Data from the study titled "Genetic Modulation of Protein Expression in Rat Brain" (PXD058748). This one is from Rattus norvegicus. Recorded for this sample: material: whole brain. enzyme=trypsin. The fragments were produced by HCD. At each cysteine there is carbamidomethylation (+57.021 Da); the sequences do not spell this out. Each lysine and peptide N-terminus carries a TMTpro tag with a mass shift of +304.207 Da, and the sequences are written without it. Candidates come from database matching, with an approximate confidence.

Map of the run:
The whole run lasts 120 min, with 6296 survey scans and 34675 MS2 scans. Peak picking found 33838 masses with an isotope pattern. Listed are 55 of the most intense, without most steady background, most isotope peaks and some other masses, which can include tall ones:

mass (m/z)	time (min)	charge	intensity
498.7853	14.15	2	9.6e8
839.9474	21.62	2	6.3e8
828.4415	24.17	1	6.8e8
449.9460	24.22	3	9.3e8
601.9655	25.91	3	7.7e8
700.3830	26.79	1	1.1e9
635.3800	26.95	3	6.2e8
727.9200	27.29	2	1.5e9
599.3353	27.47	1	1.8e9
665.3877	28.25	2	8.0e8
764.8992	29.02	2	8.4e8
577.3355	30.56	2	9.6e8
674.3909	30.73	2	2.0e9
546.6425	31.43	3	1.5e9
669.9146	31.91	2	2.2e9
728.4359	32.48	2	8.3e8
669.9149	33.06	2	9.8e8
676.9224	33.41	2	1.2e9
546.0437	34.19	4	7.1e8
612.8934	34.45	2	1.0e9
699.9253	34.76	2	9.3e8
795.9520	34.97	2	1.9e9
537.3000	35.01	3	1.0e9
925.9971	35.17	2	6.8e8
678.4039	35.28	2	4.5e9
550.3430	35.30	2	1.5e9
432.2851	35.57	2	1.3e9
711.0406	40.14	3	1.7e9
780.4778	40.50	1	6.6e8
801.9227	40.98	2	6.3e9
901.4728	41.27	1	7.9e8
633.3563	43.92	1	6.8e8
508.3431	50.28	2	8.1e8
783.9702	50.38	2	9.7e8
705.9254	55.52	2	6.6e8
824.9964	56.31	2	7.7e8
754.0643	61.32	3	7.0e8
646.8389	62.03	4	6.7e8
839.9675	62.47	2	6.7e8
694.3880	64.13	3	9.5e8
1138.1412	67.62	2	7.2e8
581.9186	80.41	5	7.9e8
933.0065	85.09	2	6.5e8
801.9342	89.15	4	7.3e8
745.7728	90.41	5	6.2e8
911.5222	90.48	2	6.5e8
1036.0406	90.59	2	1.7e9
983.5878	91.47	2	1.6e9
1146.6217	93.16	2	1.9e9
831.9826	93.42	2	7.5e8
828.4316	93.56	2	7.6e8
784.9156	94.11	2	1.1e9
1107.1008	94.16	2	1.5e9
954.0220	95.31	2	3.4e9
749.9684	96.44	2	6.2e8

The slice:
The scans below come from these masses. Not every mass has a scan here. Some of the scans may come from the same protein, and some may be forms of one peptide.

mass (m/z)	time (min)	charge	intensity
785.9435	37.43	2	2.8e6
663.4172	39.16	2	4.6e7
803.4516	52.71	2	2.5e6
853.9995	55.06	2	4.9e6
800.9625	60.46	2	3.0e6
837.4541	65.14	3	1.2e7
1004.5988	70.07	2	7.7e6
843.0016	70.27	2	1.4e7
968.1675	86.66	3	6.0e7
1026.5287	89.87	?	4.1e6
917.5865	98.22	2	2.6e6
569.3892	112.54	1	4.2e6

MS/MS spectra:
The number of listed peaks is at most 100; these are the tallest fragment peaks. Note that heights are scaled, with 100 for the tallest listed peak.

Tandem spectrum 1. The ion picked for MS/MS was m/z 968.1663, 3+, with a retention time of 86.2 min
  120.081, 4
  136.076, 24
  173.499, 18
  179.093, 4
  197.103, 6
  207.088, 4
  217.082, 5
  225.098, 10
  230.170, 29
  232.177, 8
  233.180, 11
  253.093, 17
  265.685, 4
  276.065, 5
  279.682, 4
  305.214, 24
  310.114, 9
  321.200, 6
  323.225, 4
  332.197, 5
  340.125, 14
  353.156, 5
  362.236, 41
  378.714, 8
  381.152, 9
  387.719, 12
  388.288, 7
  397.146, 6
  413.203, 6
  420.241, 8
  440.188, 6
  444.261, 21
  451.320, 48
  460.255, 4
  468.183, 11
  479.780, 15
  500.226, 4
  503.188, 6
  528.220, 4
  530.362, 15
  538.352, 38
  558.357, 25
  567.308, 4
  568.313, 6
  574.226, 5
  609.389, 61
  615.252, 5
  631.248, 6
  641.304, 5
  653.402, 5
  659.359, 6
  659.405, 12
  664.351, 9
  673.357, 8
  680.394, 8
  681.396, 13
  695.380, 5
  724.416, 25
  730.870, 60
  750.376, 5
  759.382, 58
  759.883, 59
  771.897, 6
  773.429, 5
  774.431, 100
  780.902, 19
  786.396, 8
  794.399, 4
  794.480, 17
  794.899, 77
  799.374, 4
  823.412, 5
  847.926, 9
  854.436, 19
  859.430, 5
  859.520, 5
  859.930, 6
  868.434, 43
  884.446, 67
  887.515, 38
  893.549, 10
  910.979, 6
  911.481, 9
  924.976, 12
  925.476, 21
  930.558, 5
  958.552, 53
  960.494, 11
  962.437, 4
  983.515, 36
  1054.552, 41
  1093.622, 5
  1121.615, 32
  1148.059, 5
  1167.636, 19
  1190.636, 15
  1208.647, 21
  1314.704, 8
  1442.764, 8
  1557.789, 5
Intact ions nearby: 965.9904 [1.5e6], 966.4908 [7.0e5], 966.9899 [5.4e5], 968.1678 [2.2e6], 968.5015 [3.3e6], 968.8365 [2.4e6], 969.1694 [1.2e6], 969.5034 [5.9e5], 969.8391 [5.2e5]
Assignments: {"120.081": "F immonium", "136.076": "Y immonium", "197.103": "int. SH-CO", "207.088": "int. SH-H2O", "217.082": "int. TD", "225.098": "int. SH", "253.093": "int. HD", "276.065": "int. CD", "305.214": "whole tag", "310.114": "int. HDG", "332.197": "int. AFL", "340.125": "int. SHD", "362.236": "b1+", "381.152": "int. HDGA", "397.146": "int. SHDG", "413.203": "int. PVTD", "451.320": "y1+", "503.188": "int. YSHD", "530.362": "a3+", "538.352": "y2+", "558.357": "b3+", "609.389": "y3+", "659.405": "b4+", "664.351": "b10-H2O++", "673.357": "b10++", "724.416": "y4+", "730.870": "b11++", "750.376": "b12-H2O++", "759.382": "b12++", "759.883": "b12++ M+1", "774.431": "b5+", "794.899": "b13++", "847.926": "y13++", "859.430": "b14-H2O++", "859.520": "a6+", "859.930": "b14-H2O++ M+1", "868.434": "b14++", "884.446": "y5+", "887.515": "b6+", "924.976": "b15++", "925.476": "b15++ M+1", "930.558": "a7+", "958.552": "b7+", "960.494": "b16++", "983.515": "y6+", "1054.552": "y7+", "1093.622": "a8+", "1121.615": "b8+", "1167.636": "y8+", "1190.636": "b9-H2O+", "1208.647": "b9+", "1314.704": "y9+", "1442.764": "y11+", "1557.789": "y12+"}
Putative peptide: GPVTDLAYSHDGAFLAVCDASK
Reliability: 99%
From: WD repeat-containing protein 1 (Wdr1, Q5RKI0)

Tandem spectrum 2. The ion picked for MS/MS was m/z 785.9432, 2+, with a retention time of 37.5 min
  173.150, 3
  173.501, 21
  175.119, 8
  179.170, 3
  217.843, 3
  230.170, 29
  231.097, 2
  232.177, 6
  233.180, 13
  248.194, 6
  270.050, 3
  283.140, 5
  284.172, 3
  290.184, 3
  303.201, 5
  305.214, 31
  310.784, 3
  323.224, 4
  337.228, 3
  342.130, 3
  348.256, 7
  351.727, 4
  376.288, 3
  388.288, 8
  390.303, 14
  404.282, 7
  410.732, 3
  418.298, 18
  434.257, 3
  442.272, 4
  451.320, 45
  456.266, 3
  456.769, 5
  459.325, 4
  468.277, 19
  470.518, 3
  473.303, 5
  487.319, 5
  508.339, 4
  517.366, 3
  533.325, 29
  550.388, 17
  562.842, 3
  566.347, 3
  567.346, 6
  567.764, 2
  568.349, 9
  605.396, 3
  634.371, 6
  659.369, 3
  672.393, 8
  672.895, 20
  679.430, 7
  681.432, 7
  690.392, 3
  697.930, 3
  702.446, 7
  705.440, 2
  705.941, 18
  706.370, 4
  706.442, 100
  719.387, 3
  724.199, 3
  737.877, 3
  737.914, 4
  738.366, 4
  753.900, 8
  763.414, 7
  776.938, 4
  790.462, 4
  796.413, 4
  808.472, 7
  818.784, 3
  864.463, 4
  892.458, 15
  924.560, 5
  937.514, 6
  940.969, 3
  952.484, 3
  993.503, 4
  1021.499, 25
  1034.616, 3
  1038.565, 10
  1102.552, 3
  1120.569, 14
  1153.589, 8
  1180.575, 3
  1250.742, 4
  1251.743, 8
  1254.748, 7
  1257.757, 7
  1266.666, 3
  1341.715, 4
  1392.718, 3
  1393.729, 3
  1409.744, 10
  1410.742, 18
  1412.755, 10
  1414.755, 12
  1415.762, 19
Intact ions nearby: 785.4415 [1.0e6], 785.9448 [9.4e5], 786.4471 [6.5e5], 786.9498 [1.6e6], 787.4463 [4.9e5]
Assignments: {"305.214": "whole tag", "390.303": "a1+", "418.298": "b1+", "451.320": "y1+", "533.325": "b2+", "550.388": "y2+", "634.371": "b3+", "679.430": "y3+", "763.414": "b4+", "776.938": "precursor-H2O++", "790.462": "y4-H2O+", "808.472": "y4+", "864.463": "a5+", "892.458": "b5+", "937.514": "y5+", "993.503": "a6+", "1021.499": "b6+", "1038.565": "y6+", "1102.552": "b7-H2O+", "1120.569": "b7+", "1153.589": "y7+"}
Putative peptide: IDTEEEVK
Reliability: 99%
From: Rab GTPase-binding effector protein 1 (Rabep1, O35550)

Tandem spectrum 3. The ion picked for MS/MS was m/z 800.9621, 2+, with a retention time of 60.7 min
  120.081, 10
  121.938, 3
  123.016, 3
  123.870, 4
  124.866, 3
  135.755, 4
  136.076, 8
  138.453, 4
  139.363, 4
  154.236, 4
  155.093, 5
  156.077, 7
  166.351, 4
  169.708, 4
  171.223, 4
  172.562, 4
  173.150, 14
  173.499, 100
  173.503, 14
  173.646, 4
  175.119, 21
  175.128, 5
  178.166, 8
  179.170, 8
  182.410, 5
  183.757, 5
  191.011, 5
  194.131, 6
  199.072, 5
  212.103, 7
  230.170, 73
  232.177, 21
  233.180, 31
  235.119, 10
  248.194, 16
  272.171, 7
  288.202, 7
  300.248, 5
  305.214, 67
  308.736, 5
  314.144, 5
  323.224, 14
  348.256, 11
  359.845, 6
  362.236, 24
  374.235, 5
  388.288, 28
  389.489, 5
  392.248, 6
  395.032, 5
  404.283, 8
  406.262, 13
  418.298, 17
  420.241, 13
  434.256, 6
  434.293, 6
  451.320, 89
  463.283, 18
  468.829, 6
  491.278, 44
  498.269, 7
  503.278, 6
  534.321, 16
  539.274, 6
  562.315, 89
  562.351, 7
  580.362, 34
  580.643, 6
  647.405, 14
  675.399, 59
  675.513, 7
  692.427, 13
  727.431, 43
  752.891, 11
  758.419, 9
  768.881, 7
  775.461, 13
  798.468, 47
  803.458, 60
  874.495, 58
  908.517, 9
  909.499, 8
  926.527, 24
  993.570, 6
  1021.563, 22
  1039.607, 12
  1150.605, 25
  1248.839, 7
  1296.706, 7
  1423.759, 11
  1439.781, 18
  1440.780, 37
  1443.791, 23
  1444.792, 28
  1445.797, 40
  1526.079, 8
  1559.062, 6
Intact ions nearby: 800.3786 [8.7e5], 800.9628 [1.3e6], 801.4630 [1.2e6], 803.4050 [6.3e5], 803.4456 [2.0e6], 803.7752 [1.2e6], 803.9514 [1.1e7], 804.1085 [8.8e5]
Assignments: {"120.081": "F immonium", "305.214": "whole tag", "362.236": "b1+", "434.293": "y1-NH3+", "451.320": "y1+", "463.283": "a2+", "491.278": "b2+", "534.321": "a3+", "562.315": "b3+", "562.351": "y2-H2O+", "580.362": "y2+", "647.405": "a4+", "675.399": "b4+", "727.431": "y3+", "775.461": "a5+", "798.468": "y4+", "803.458": "b5+", "874.495": "b6+", "908.517": "y5-H2O+", "909.499": "y5-NH3+", "926.527": "y5+", "993.570": "a7+", "1021.563": "b7+", "1039.607": "y6+", "1150.605": "b8+"}
Putative peptide: GEALQAFEK
Reliability: 99%
From: Microtubule-associated protein 9 (Map9, D3ZAG3)

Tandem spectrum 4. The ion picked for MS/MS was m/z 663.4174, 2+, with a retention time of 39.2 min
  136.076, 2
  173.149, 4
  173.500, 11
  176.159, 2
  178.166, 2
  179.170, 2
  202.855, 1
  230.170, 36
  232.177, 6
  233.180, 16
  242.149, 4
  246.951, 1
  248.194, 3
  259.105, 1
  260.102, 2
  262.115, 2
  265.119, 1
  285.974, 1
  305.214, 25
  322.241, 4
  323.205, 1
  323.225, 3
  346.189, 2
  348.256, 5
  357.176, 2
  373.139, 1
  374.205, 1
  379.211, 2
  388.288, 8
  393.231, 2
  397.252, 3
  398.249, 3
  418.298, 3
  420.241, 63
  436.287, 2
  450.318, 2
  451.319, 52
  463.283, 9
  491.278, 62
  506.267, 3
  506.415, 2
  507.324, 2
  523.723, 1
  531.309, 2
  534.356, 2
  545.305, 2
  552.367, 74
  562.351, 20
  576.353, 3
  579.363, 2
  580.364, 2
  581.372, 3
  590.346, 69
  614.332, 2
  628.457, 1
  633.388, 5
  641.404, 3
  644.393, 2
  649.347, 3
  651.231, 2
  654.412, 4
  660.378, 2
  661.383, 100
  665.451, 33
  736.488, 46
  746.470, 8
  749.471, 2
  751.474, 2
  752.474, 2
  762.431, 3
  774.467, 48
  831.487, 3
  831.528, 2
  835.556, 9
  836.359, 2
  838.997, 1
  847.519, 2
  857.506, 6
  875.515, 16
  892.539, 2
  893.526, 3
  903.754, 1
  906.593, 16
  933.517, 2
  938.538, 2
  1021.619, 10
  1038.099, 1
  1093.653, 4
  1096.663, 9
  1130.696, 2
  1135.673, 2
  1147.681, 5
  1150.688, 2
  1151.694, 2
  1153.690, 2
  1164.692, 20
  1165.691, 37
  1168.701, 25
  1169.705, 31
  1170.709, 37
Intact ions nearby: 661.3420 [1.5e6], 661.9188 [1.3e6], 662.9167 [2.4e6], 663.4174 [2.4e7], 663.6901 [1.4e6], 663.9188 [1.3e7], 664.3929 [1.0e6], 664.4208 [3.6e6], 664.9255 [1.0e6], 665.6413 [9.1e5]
Assignments: {"242.149": "int. AVA", "305.214": "whole tag", "420.241": "b1+", "451.319": "y1+", "463.283": "a2+", "491.278": "b2+", "534.356": "y2-H2O+", "552.367": "y2+", "562.351": "a3+", "590.346": "b3+", "633.388": "a4+", "654.412": "precursor-H2O++", "661.383": "b4+", "665.451": "y3+", "736.488": "y4+", "746.470": "a5+", "774.467": "b5+", "835.556": "y5+", "847.519": "a6+", "857.506": "b6-H2O+", "875.515": "b6+", "906.593": "y6+"}
Putative peptide: DAVAITK
Reliability: 99%
From: Vacuolar protein sorting-associated protein 45 (Vps45, O08700)

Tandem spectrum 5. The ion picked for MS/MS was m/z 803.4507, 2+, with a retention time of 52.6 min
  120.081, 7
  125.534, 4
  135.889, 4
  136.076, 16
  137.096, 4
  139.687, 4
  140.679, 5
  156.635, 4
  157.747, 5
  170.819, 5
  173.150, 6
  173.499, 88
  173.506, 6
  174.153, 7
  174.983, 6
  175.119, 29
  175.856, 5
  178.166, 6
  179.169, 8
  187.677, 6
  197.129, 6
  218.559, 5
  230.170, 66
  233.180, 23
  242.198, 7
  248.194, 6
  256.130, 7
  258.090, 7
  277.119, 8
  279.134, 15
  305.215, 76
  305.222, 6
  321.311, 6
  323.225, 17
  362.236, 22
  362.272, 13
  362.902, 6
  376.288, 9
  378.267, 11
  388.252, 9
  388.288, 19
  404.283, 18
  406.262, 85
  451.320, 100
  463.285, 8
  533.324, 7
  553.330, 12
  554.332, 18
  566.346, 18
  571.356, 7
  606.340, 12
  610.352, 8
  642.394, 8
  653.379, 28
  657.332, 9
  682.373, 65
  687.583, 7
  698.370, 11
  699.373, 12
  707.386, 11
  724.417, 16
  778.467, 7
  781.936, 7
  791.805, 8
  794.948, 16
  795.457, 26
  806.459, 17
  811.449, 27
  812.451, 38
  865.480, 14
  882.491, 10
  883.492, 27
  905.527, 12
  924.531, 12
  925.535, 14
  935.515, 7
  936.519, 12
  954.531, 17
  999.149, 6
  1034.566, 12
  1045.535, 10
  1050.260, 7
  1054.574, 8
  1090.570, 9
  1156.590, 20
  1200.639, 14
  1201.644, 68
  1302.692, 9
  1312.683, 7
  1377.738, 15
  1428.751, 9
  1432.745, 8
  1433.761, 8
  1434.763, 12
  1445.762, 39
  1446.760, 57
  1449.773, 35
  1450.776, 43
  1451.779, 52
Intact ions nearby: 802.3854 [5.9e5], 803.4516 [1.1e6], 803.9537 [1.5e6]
Assignments: {"120.081": "F immonium", "305.215": "whole tag", "378.267": "a1+", "406.262": "b1+", "451.320": "y1+", "553.330": "b2+", "566.346": "y2+", "653.379": "y3+", "682.373": "b3+", "707.386": "y4-NH3+", "724.417": "y4+", "795.457": "b4+", "811.449": "y5+", "882.491": "b5+", "924.531": "y6+", "935.515": "b6-H2O+", "1200.639": "y8+"}
Putative peptide: TFEISASDK
Reliability: 99%
From: Switching B-cell complex subunit SWAP70 (Swap70, D3ZRE7)

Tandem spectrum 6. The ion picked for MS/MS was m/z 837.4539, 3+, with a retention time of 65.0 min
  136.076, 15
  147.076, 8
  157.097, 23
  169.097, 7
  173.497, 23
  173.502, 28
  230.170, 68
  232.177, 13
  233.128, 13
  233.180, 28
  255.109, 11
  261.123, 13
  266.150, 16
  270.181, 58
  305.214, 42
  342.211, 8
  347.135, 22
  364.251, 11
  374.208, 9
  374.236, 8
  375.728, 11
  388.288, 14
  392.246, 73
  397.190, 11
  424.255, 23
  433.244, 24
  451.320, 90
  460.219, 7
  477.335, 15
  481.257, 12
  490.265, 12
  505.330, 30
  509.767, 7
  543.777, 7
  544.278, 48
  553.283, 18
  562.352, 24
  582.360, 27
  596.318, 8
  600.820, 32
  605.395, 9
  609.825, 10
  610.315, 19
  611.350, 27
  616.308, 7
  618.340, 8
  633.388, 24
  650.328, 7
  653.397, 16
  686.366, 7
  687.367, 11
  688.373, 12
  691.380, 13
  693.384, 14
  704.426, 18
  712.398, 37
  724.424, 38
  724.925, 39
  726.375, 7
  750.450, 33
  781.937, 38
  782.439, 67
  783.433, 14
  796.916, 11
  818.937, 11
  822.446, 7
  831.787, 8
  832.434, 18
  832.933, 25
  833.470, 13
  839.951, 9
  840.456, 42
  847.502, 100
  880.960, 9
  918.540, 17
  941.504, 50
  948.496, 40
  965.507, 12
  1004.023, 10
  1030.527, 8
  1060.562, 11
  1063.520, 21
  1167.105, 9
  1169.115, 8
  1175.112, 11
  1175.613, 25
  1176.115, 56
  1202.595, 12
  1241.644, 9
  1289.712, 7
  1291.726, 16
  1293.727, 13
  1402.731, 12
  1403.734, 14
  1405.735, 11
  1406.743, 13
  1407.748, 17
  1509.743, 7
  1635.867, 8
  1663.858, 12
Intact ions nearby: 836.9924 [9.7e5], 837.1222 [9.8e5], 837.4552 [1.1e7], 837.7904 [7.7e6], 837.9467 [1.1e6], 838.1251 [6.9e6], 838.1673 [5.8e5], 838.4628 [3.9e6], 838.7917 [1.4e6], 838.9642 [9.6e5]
Assignments: {"136.076": "Y immonium", "266.150": "int. APP", "305.214": "whole tag", "364.251": "a1+", "374.208": "int. PYL", "375.728": "y4++", "392.246": "b1+", "397.190": "int. PPAM", "424.255": "y5++", "451.320": "y1+", "477.335": "a2+", "505.330": "b2+", "562.352": "b3+", "582.360": "y2+", "605.395": "a4+", "610.315": "b9++", "633.388": "b4+", "650.328": "b10-NH3++", "653.397": "y3+", "704.426": "b5+", "724.424": "y10++", "724.925": "y10++ M+1", "750.450": "y4+", "781.937": "y11++", "782.439": "y11++ M+1", "796.916": "b12++", "831.787": "precursor-NH3+++", "832.434": "b13++", "832.933": "b13++ M+1", "833.470": "b6+", "847.502": "y5+", "880.960": "b14++", "918.540": "y6+", "948.496": "b7+", "1030.527": "b17++", "1063.520": "b8+", "1202.595": "b9-NH3+", "1635.867": "a13+", "1663.858": "b13+"}
Putative peptide: SIGAAEDDRPYLAPPAMK
Reliability: 99%
From: SH3 and multiple ankyrin repeat domains protein 1 (Shank1, Q9WV48)

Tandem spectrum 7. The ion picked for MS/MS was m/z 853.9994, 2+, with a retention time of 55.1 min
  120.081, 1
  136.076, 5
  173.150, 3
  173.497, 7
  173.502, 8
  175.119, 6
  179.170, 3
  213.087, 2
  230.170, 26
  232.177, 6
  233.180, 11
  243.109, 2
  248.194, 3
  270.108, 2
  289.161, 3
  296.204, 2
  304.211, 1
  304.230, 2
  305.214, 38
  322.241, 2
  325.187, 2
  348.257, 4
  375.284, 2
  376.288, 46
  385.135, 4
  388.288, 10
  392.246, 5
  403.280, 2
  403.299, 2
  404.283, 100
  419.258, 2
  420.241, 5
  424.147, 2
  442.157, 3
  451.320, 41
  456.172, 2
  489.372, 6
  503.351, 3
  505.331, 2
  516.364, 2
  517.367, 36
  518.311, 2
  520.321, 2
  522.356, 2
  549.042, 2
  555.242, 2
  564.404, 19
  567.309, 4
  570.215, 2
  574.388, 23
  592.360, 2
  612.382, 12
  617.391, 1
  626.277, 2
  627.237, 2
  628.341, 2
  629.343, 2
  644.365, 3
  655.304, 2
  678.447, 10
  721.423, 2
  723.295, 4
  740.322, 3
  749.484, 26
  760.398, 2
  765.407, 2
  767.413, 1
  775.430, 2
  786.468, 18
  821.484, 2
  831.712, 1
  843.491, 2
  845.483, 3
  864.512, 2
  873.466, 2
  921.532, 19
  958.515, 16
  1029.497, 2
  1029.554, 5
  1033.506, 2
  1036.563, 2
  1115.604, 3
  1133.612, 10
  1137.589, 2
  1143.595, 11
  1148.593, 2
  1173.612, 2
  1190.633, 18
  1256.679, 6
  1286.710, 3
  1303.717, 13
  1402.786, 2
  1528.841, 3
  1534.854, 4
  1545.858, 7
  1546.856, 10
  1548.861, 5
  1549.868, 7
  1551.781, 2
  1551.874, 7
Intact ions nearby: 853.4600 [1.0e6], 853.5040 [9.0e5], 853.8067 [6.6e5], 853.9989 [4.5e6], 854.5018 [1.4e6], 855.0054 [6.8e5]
Assignments: {"213.087": "int. PD", "270.108": "int. GPD", "305.214": "whole tag", "376.288": "a1+", "385.135": "int. PDGD", "404.283": "b1+", "451.320": "y1+", "456.172": "int. PDGDA", "489.372": "a2+", "517.367": "b2+", "564.404": "y2+", "567.309": "y8++", "570.215": "int. PDGDAN", "574.388": "b3+", "678.447": "y3+", "749.484": "y4+", "786.468": "b5+", "843.491": "b6+", "845.483": "precursor-NH3++", "864.512": "y5+", "921.532": "y6+", "958.515": "b7+", "1029.554": "b8+", "1036.563": "y7+", "1115.604": "y8-H2O+", "1133.612": "y8+", "1143.595": "b9+", "1173.612": "y9-NH3+", "1190.633": "y9+", "1256.679": "b10+", "1303.717": "y10+"}
Putative peptide: VLGPDGDANLK
Reliability: 99%
From: Plasma protease C1 inhibitor (Serping1, Q6P734)

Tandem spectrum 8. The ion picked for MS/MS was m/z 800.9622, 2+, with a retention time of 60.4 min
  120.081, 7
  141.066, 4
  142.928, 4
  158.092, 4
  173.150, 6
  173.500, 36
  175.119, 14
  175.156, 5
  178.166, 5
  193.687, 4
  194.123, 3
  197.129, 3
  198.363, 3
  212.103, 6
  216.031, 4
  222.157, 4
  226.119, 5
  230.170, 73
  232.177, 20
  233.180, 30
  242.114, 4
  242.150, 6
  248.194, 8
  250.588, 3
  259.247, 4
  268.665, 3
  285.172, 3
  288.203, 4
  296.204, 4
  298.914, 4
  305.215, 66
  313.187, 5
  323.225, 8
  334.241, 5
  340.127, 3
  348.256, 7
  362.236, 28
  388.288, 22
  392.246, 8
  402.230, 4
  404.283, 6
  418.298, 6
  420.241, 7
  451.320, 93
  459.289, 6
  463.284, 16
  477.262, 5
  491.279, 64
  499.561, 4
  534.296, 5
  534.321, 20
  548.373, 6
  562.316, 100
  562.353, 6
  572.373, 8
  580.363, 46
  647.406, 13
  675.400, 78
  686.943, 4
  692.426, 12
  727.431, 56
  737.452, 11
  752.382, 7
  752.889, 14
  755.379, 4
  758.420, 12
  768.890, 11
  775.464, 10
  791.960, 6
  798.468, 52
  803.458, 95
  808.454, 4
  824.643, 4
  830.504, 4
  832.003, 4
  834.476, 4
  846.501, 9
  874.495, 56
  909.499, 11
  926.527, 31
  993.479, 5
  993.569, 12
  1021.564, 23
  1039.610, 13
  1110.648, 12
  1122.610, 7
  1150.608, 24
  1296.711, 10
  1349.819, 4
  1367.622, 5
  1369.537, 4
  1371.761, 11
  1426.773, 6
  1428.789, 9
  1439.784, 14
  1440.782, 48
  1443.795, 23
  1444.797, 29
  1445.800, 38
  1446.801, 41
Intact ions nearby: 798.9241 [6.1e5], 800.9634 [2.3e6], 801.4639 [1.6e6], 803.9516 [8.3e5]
Same precursor as scan 3 and at about the same time. Shared peaks include scan 3's b7+, b8+, y1+, y2+, y3+, y4+, y5+ and y6+.
Assignments: {"120.081": "F immonium", "242.150": "int. LQ", "305.215": "whole tag", "313.187": "int. ALQ", "334.241": "a1+", "362.236": "b1+", "451.320": "y1+", "463.284": "a2+", "491.279": "b2+", "534.321": "a3+", "562.316": "b3+", "562.353": "y2-H2O+", "580.363": "y2+", "647.406": "a4+", "675.400": "b4+", "727.431": "y3+", "775.464": "a5+", "791.960": "precursor-H2O++", "798.468": "y4+", "803.458": "b5+", "846.501": "a6+", "874.495": "b6+", "909.499": "y5-NH3+", "926.527": "y5+", "993.569": "a7+", "1021.564": "b7+", "1039.610": "y6+", "1110.648": "y7+", "1122.610": "a8+", "1150.608": "b8+"}
Putative peptide: GEALQAFEK
Reliability: 99%
From: Microtubule-associated protein 9 (Map9, D3ZAG3)

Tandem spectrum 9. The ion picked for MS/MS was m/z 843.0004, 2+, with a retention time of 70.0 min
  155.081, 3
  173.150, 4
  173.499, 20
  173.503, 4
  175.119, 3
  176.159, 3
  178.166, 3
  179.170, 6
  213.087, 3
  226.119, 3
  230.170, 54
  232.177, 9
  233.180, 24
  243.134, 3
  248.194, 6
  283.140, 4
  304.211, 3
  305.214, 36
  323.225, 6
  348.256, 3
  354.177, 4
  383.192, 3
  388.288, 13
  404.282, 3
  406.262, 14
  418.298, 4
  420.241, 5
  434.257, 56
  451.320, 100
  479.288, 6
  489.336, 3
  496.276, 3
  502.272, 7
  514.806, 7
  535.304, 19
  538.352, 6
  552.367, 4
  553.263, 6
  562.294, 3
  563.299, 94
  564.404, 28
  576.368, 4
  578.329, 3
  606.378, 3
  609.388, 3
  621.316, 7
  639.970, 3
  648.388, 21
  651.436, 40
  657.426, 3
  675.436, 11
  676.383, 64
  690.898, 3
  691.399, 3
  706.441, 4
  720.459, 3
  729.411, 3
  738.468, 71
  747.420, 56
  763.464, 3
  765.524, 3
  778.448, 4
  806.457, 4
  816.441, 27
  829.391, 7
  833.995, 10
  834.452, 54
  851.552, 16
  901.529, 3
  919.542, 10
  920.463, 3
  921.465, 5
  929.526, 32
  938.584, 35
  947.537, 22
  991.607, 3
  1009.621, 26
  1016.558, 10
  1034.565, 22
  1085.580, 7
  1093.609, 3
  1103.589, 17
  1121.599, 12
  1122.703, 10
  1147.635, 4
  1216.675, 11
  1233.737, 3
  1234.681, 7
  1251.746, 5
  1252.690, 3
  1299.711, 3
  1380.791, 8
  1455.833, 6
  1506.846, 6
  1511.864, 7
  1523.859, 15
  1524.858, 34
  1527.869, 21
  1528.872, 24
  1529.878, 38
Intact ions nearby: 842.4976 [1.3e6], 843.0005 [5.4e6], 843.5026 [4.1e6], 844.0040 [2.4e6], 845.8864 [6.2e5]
Assignments: {"243.134": "int. EI", "305.214": "whole tag", "406.262": "a1+", "434.257": "b1+", "451.320": "y1+", "535.304": "a2+", "563.299": "b2+", "564.404": "y2+", "648.388": "a3+", "651.436": "y3+", "676.383": "b3+", "720.459": "y4-H2O+", "729.411": "b4-H2O+", "738.468": "y4+", "747.420": "b4+", "806.457": "a5+", "816.441": "b5-H2O+", "833.995": "precursor-H2O++", "834.452": "b5+", "851.552": "y5+", "919.542": "a6+", "929.526": "b6-H2O+", "938.584": "y6+", "947.537": "b6+", "991.607": "y7-H2O+", "1009.621": "y7+", "1016.558": "b7-H2O+", "1034.565": "b7+", "1093.609": "a8+", "1103.589": "b8-H2O+", "1121.599": "b8+", "1122.703": "y8+", "1216.675": "b9-H2O+", "1233.737": "y9-H2O+", "1234.681": "b9+", "1251.746": "y9+"}
Putative peptide: EEIASISSLK
Reliability: 99%
From: Rab GTPase-binding effector protein 1 (Rabep1, O35550)

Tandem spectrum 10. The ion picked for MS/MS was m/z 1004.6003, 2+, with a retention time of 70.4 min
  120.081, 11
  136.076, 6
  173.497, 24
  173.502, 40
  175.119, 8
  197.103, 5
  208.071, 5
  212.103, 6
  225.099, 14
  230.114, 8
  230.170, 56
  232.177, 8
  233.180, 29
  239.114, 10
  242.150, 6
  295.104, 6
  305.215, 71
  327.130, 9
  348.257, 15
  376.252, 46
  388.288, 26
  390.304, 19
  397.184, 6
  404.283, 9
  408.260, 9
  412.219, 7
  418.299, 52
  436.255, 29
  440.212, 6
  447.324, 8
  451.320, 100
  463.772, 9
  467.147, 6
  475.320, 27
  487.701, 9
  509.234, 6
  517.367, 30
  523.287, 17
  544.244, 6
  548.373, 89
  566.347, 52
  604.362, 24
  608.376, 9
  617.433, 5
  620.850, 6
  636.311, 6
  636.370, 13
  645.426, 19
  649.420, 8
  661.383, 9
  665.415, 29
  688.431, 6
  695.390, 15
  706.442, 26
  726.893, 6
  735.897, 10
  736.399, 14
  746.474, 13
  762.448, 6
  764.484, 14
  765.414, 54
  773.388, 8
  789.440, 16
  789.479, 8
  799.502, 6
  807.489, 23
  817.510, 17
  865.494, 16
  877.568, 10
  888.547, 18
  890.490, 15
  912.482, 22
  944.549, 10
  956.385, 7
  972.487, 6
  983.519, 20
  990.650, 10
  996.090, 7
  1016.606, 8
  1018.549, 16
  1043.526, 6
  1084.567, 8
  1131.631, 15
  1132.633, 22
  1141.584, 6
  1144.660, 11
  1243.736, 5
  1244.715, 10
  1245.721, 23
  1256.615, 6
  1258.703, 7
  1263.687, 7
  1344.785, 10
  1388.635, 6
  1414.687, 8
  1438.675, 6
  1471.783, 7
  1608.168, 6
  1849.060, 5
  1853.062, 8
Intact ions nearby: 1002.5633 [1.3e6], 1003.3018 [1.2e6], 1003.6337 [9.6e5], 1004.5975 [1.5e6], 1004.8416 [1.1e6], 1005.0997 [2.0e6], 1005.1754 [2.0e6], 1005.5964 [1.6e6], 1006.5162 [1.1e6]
Assignments: {"305.215": "whole tag", "348.257": "a1+", "376.252": "b1+", "447.324": "a2+", "451.320": "y1+", "475.320": "b2+", "566.347": "y2+", "604.362": "b3+", "661.383": "b4+", "665.415": "y3+", "746.474": "y4-H2O+", "764.484": "y4+", "789.440": "b5+", "877.568": "y5+", "890.490": "b6+", "990.650": "y6+", "996.090": "precursor-NH3++", "1018.549": "b7+", "1131.631": "b8+", "1244.715": "b9+"}
Putative peptide: AVEGQTQLLVVDK
Reliability: 99%
From: Na(+)/H(+) exchange regulatory cofactor NHE-RF2 (Nherf2, Q920G2)

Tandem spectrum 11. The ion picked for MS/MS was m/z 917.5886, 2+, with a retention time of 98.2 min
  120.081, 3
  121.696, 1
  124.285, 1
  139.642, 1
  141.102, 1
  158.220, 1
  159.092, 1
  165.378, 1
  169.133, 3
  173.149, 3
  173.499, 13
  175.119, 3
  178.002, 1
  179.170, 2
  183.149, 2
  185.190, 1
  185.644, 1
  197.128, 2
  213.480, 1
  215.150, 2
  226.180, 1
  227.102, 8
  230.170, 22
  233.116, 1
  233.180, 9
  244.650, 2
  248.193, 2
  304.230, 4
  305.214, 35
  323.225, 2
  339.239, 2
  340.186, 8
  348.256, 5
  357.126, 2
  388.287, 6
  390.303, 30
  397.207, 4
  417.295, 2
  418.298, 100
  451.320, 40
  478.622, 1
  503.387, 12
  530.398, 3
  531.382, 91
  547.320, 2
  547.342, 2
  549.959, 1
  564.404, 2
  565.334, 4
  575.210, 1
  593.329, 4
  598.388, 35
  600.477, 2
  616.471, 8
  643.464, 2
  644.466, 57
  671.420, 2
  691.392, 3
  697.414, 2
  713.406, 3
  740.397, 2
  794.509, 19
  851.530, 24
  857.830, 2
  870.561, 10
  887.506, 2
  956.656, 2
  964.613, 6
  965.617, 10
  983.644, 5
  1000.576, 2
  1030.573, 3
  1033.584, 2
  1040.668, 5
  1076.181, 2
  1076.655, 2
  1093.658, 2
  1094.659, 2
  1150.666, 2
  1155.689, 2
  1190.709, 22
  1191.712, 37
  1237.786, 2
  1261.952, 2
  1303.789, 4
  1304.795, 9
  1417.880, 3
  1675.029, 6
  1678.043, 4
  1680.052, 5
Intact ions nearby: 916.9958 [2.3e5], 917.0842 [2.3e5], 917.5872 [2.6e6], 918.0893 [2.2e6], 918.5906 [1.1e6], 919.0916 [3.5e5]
Assignments: {"120.081": "F immonium", "169.133": "int. PV-CO", "197.128": "int. PV", "227.102": "int. PE", "305.214": "whole tag", "340.186": "int. LPE", "390.303": "a1+", "397.207": "int. PELG", "418.298": "b1+", "451.320": "y1+", "503.387": "a2+", "531.382": "b2+", "593.329": "int. PELGPV", "598.388": "y2+", "616.471": "a3+", "644.466": "b3+", "794.509": "y4+", "851.530": "y5+", "870.561": "b5+", "964.613": "y6+", "983.644": "b6+", "1040.668": "b7+", "1093.658": "y7+", "1094.659": "y7+ M+1", "1190.709": "y8+", "1303.789": "y9+"}
Putative peptide: LILPELGPVFK
Reliability: 99%
From: SCY1 like pseudokinase 2 (Scyl2, A0A8I6AFM7)

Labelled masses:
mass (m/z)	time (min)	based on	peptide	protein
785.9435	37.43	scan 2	IDTEEEVK	Rabep1
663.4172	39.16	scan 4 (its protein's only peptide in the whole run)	DAVAITK	Vps45 (rests on one peptide)
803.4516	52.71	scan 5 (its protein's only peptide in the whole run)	TFEISASDK	Swap70 (rests on one peptide)
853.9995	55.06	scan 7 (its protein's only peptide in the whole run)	VLGPDGDANLK	Serping1 (rests on one peptide)
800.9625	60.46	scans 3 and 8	GEALQAFEK	Map9
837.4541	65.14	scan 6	SIGAAEDDRPYLAPPAMK	Shank1
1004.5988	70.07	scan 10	AVEGQTQLLVVDK	Nherf2
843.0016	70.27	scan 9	EEIASISSLK	Rabep1
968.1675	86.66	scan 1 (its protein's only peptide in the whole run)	GPVTDLAYSHDGAFLAVCDASK	Wdr1 (rests on one peptide)
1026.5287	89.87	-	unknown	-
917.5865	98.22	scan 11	LILPELGPVFK	Scyl2
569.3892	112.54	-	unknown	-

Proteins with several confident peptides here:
- Scans 2 and 9: 2 peptides of Rab GTPase-binding effector protein 1 (Rabep1, O35550). These scans cover residues 338-345 and 736-745 of its 862 residues.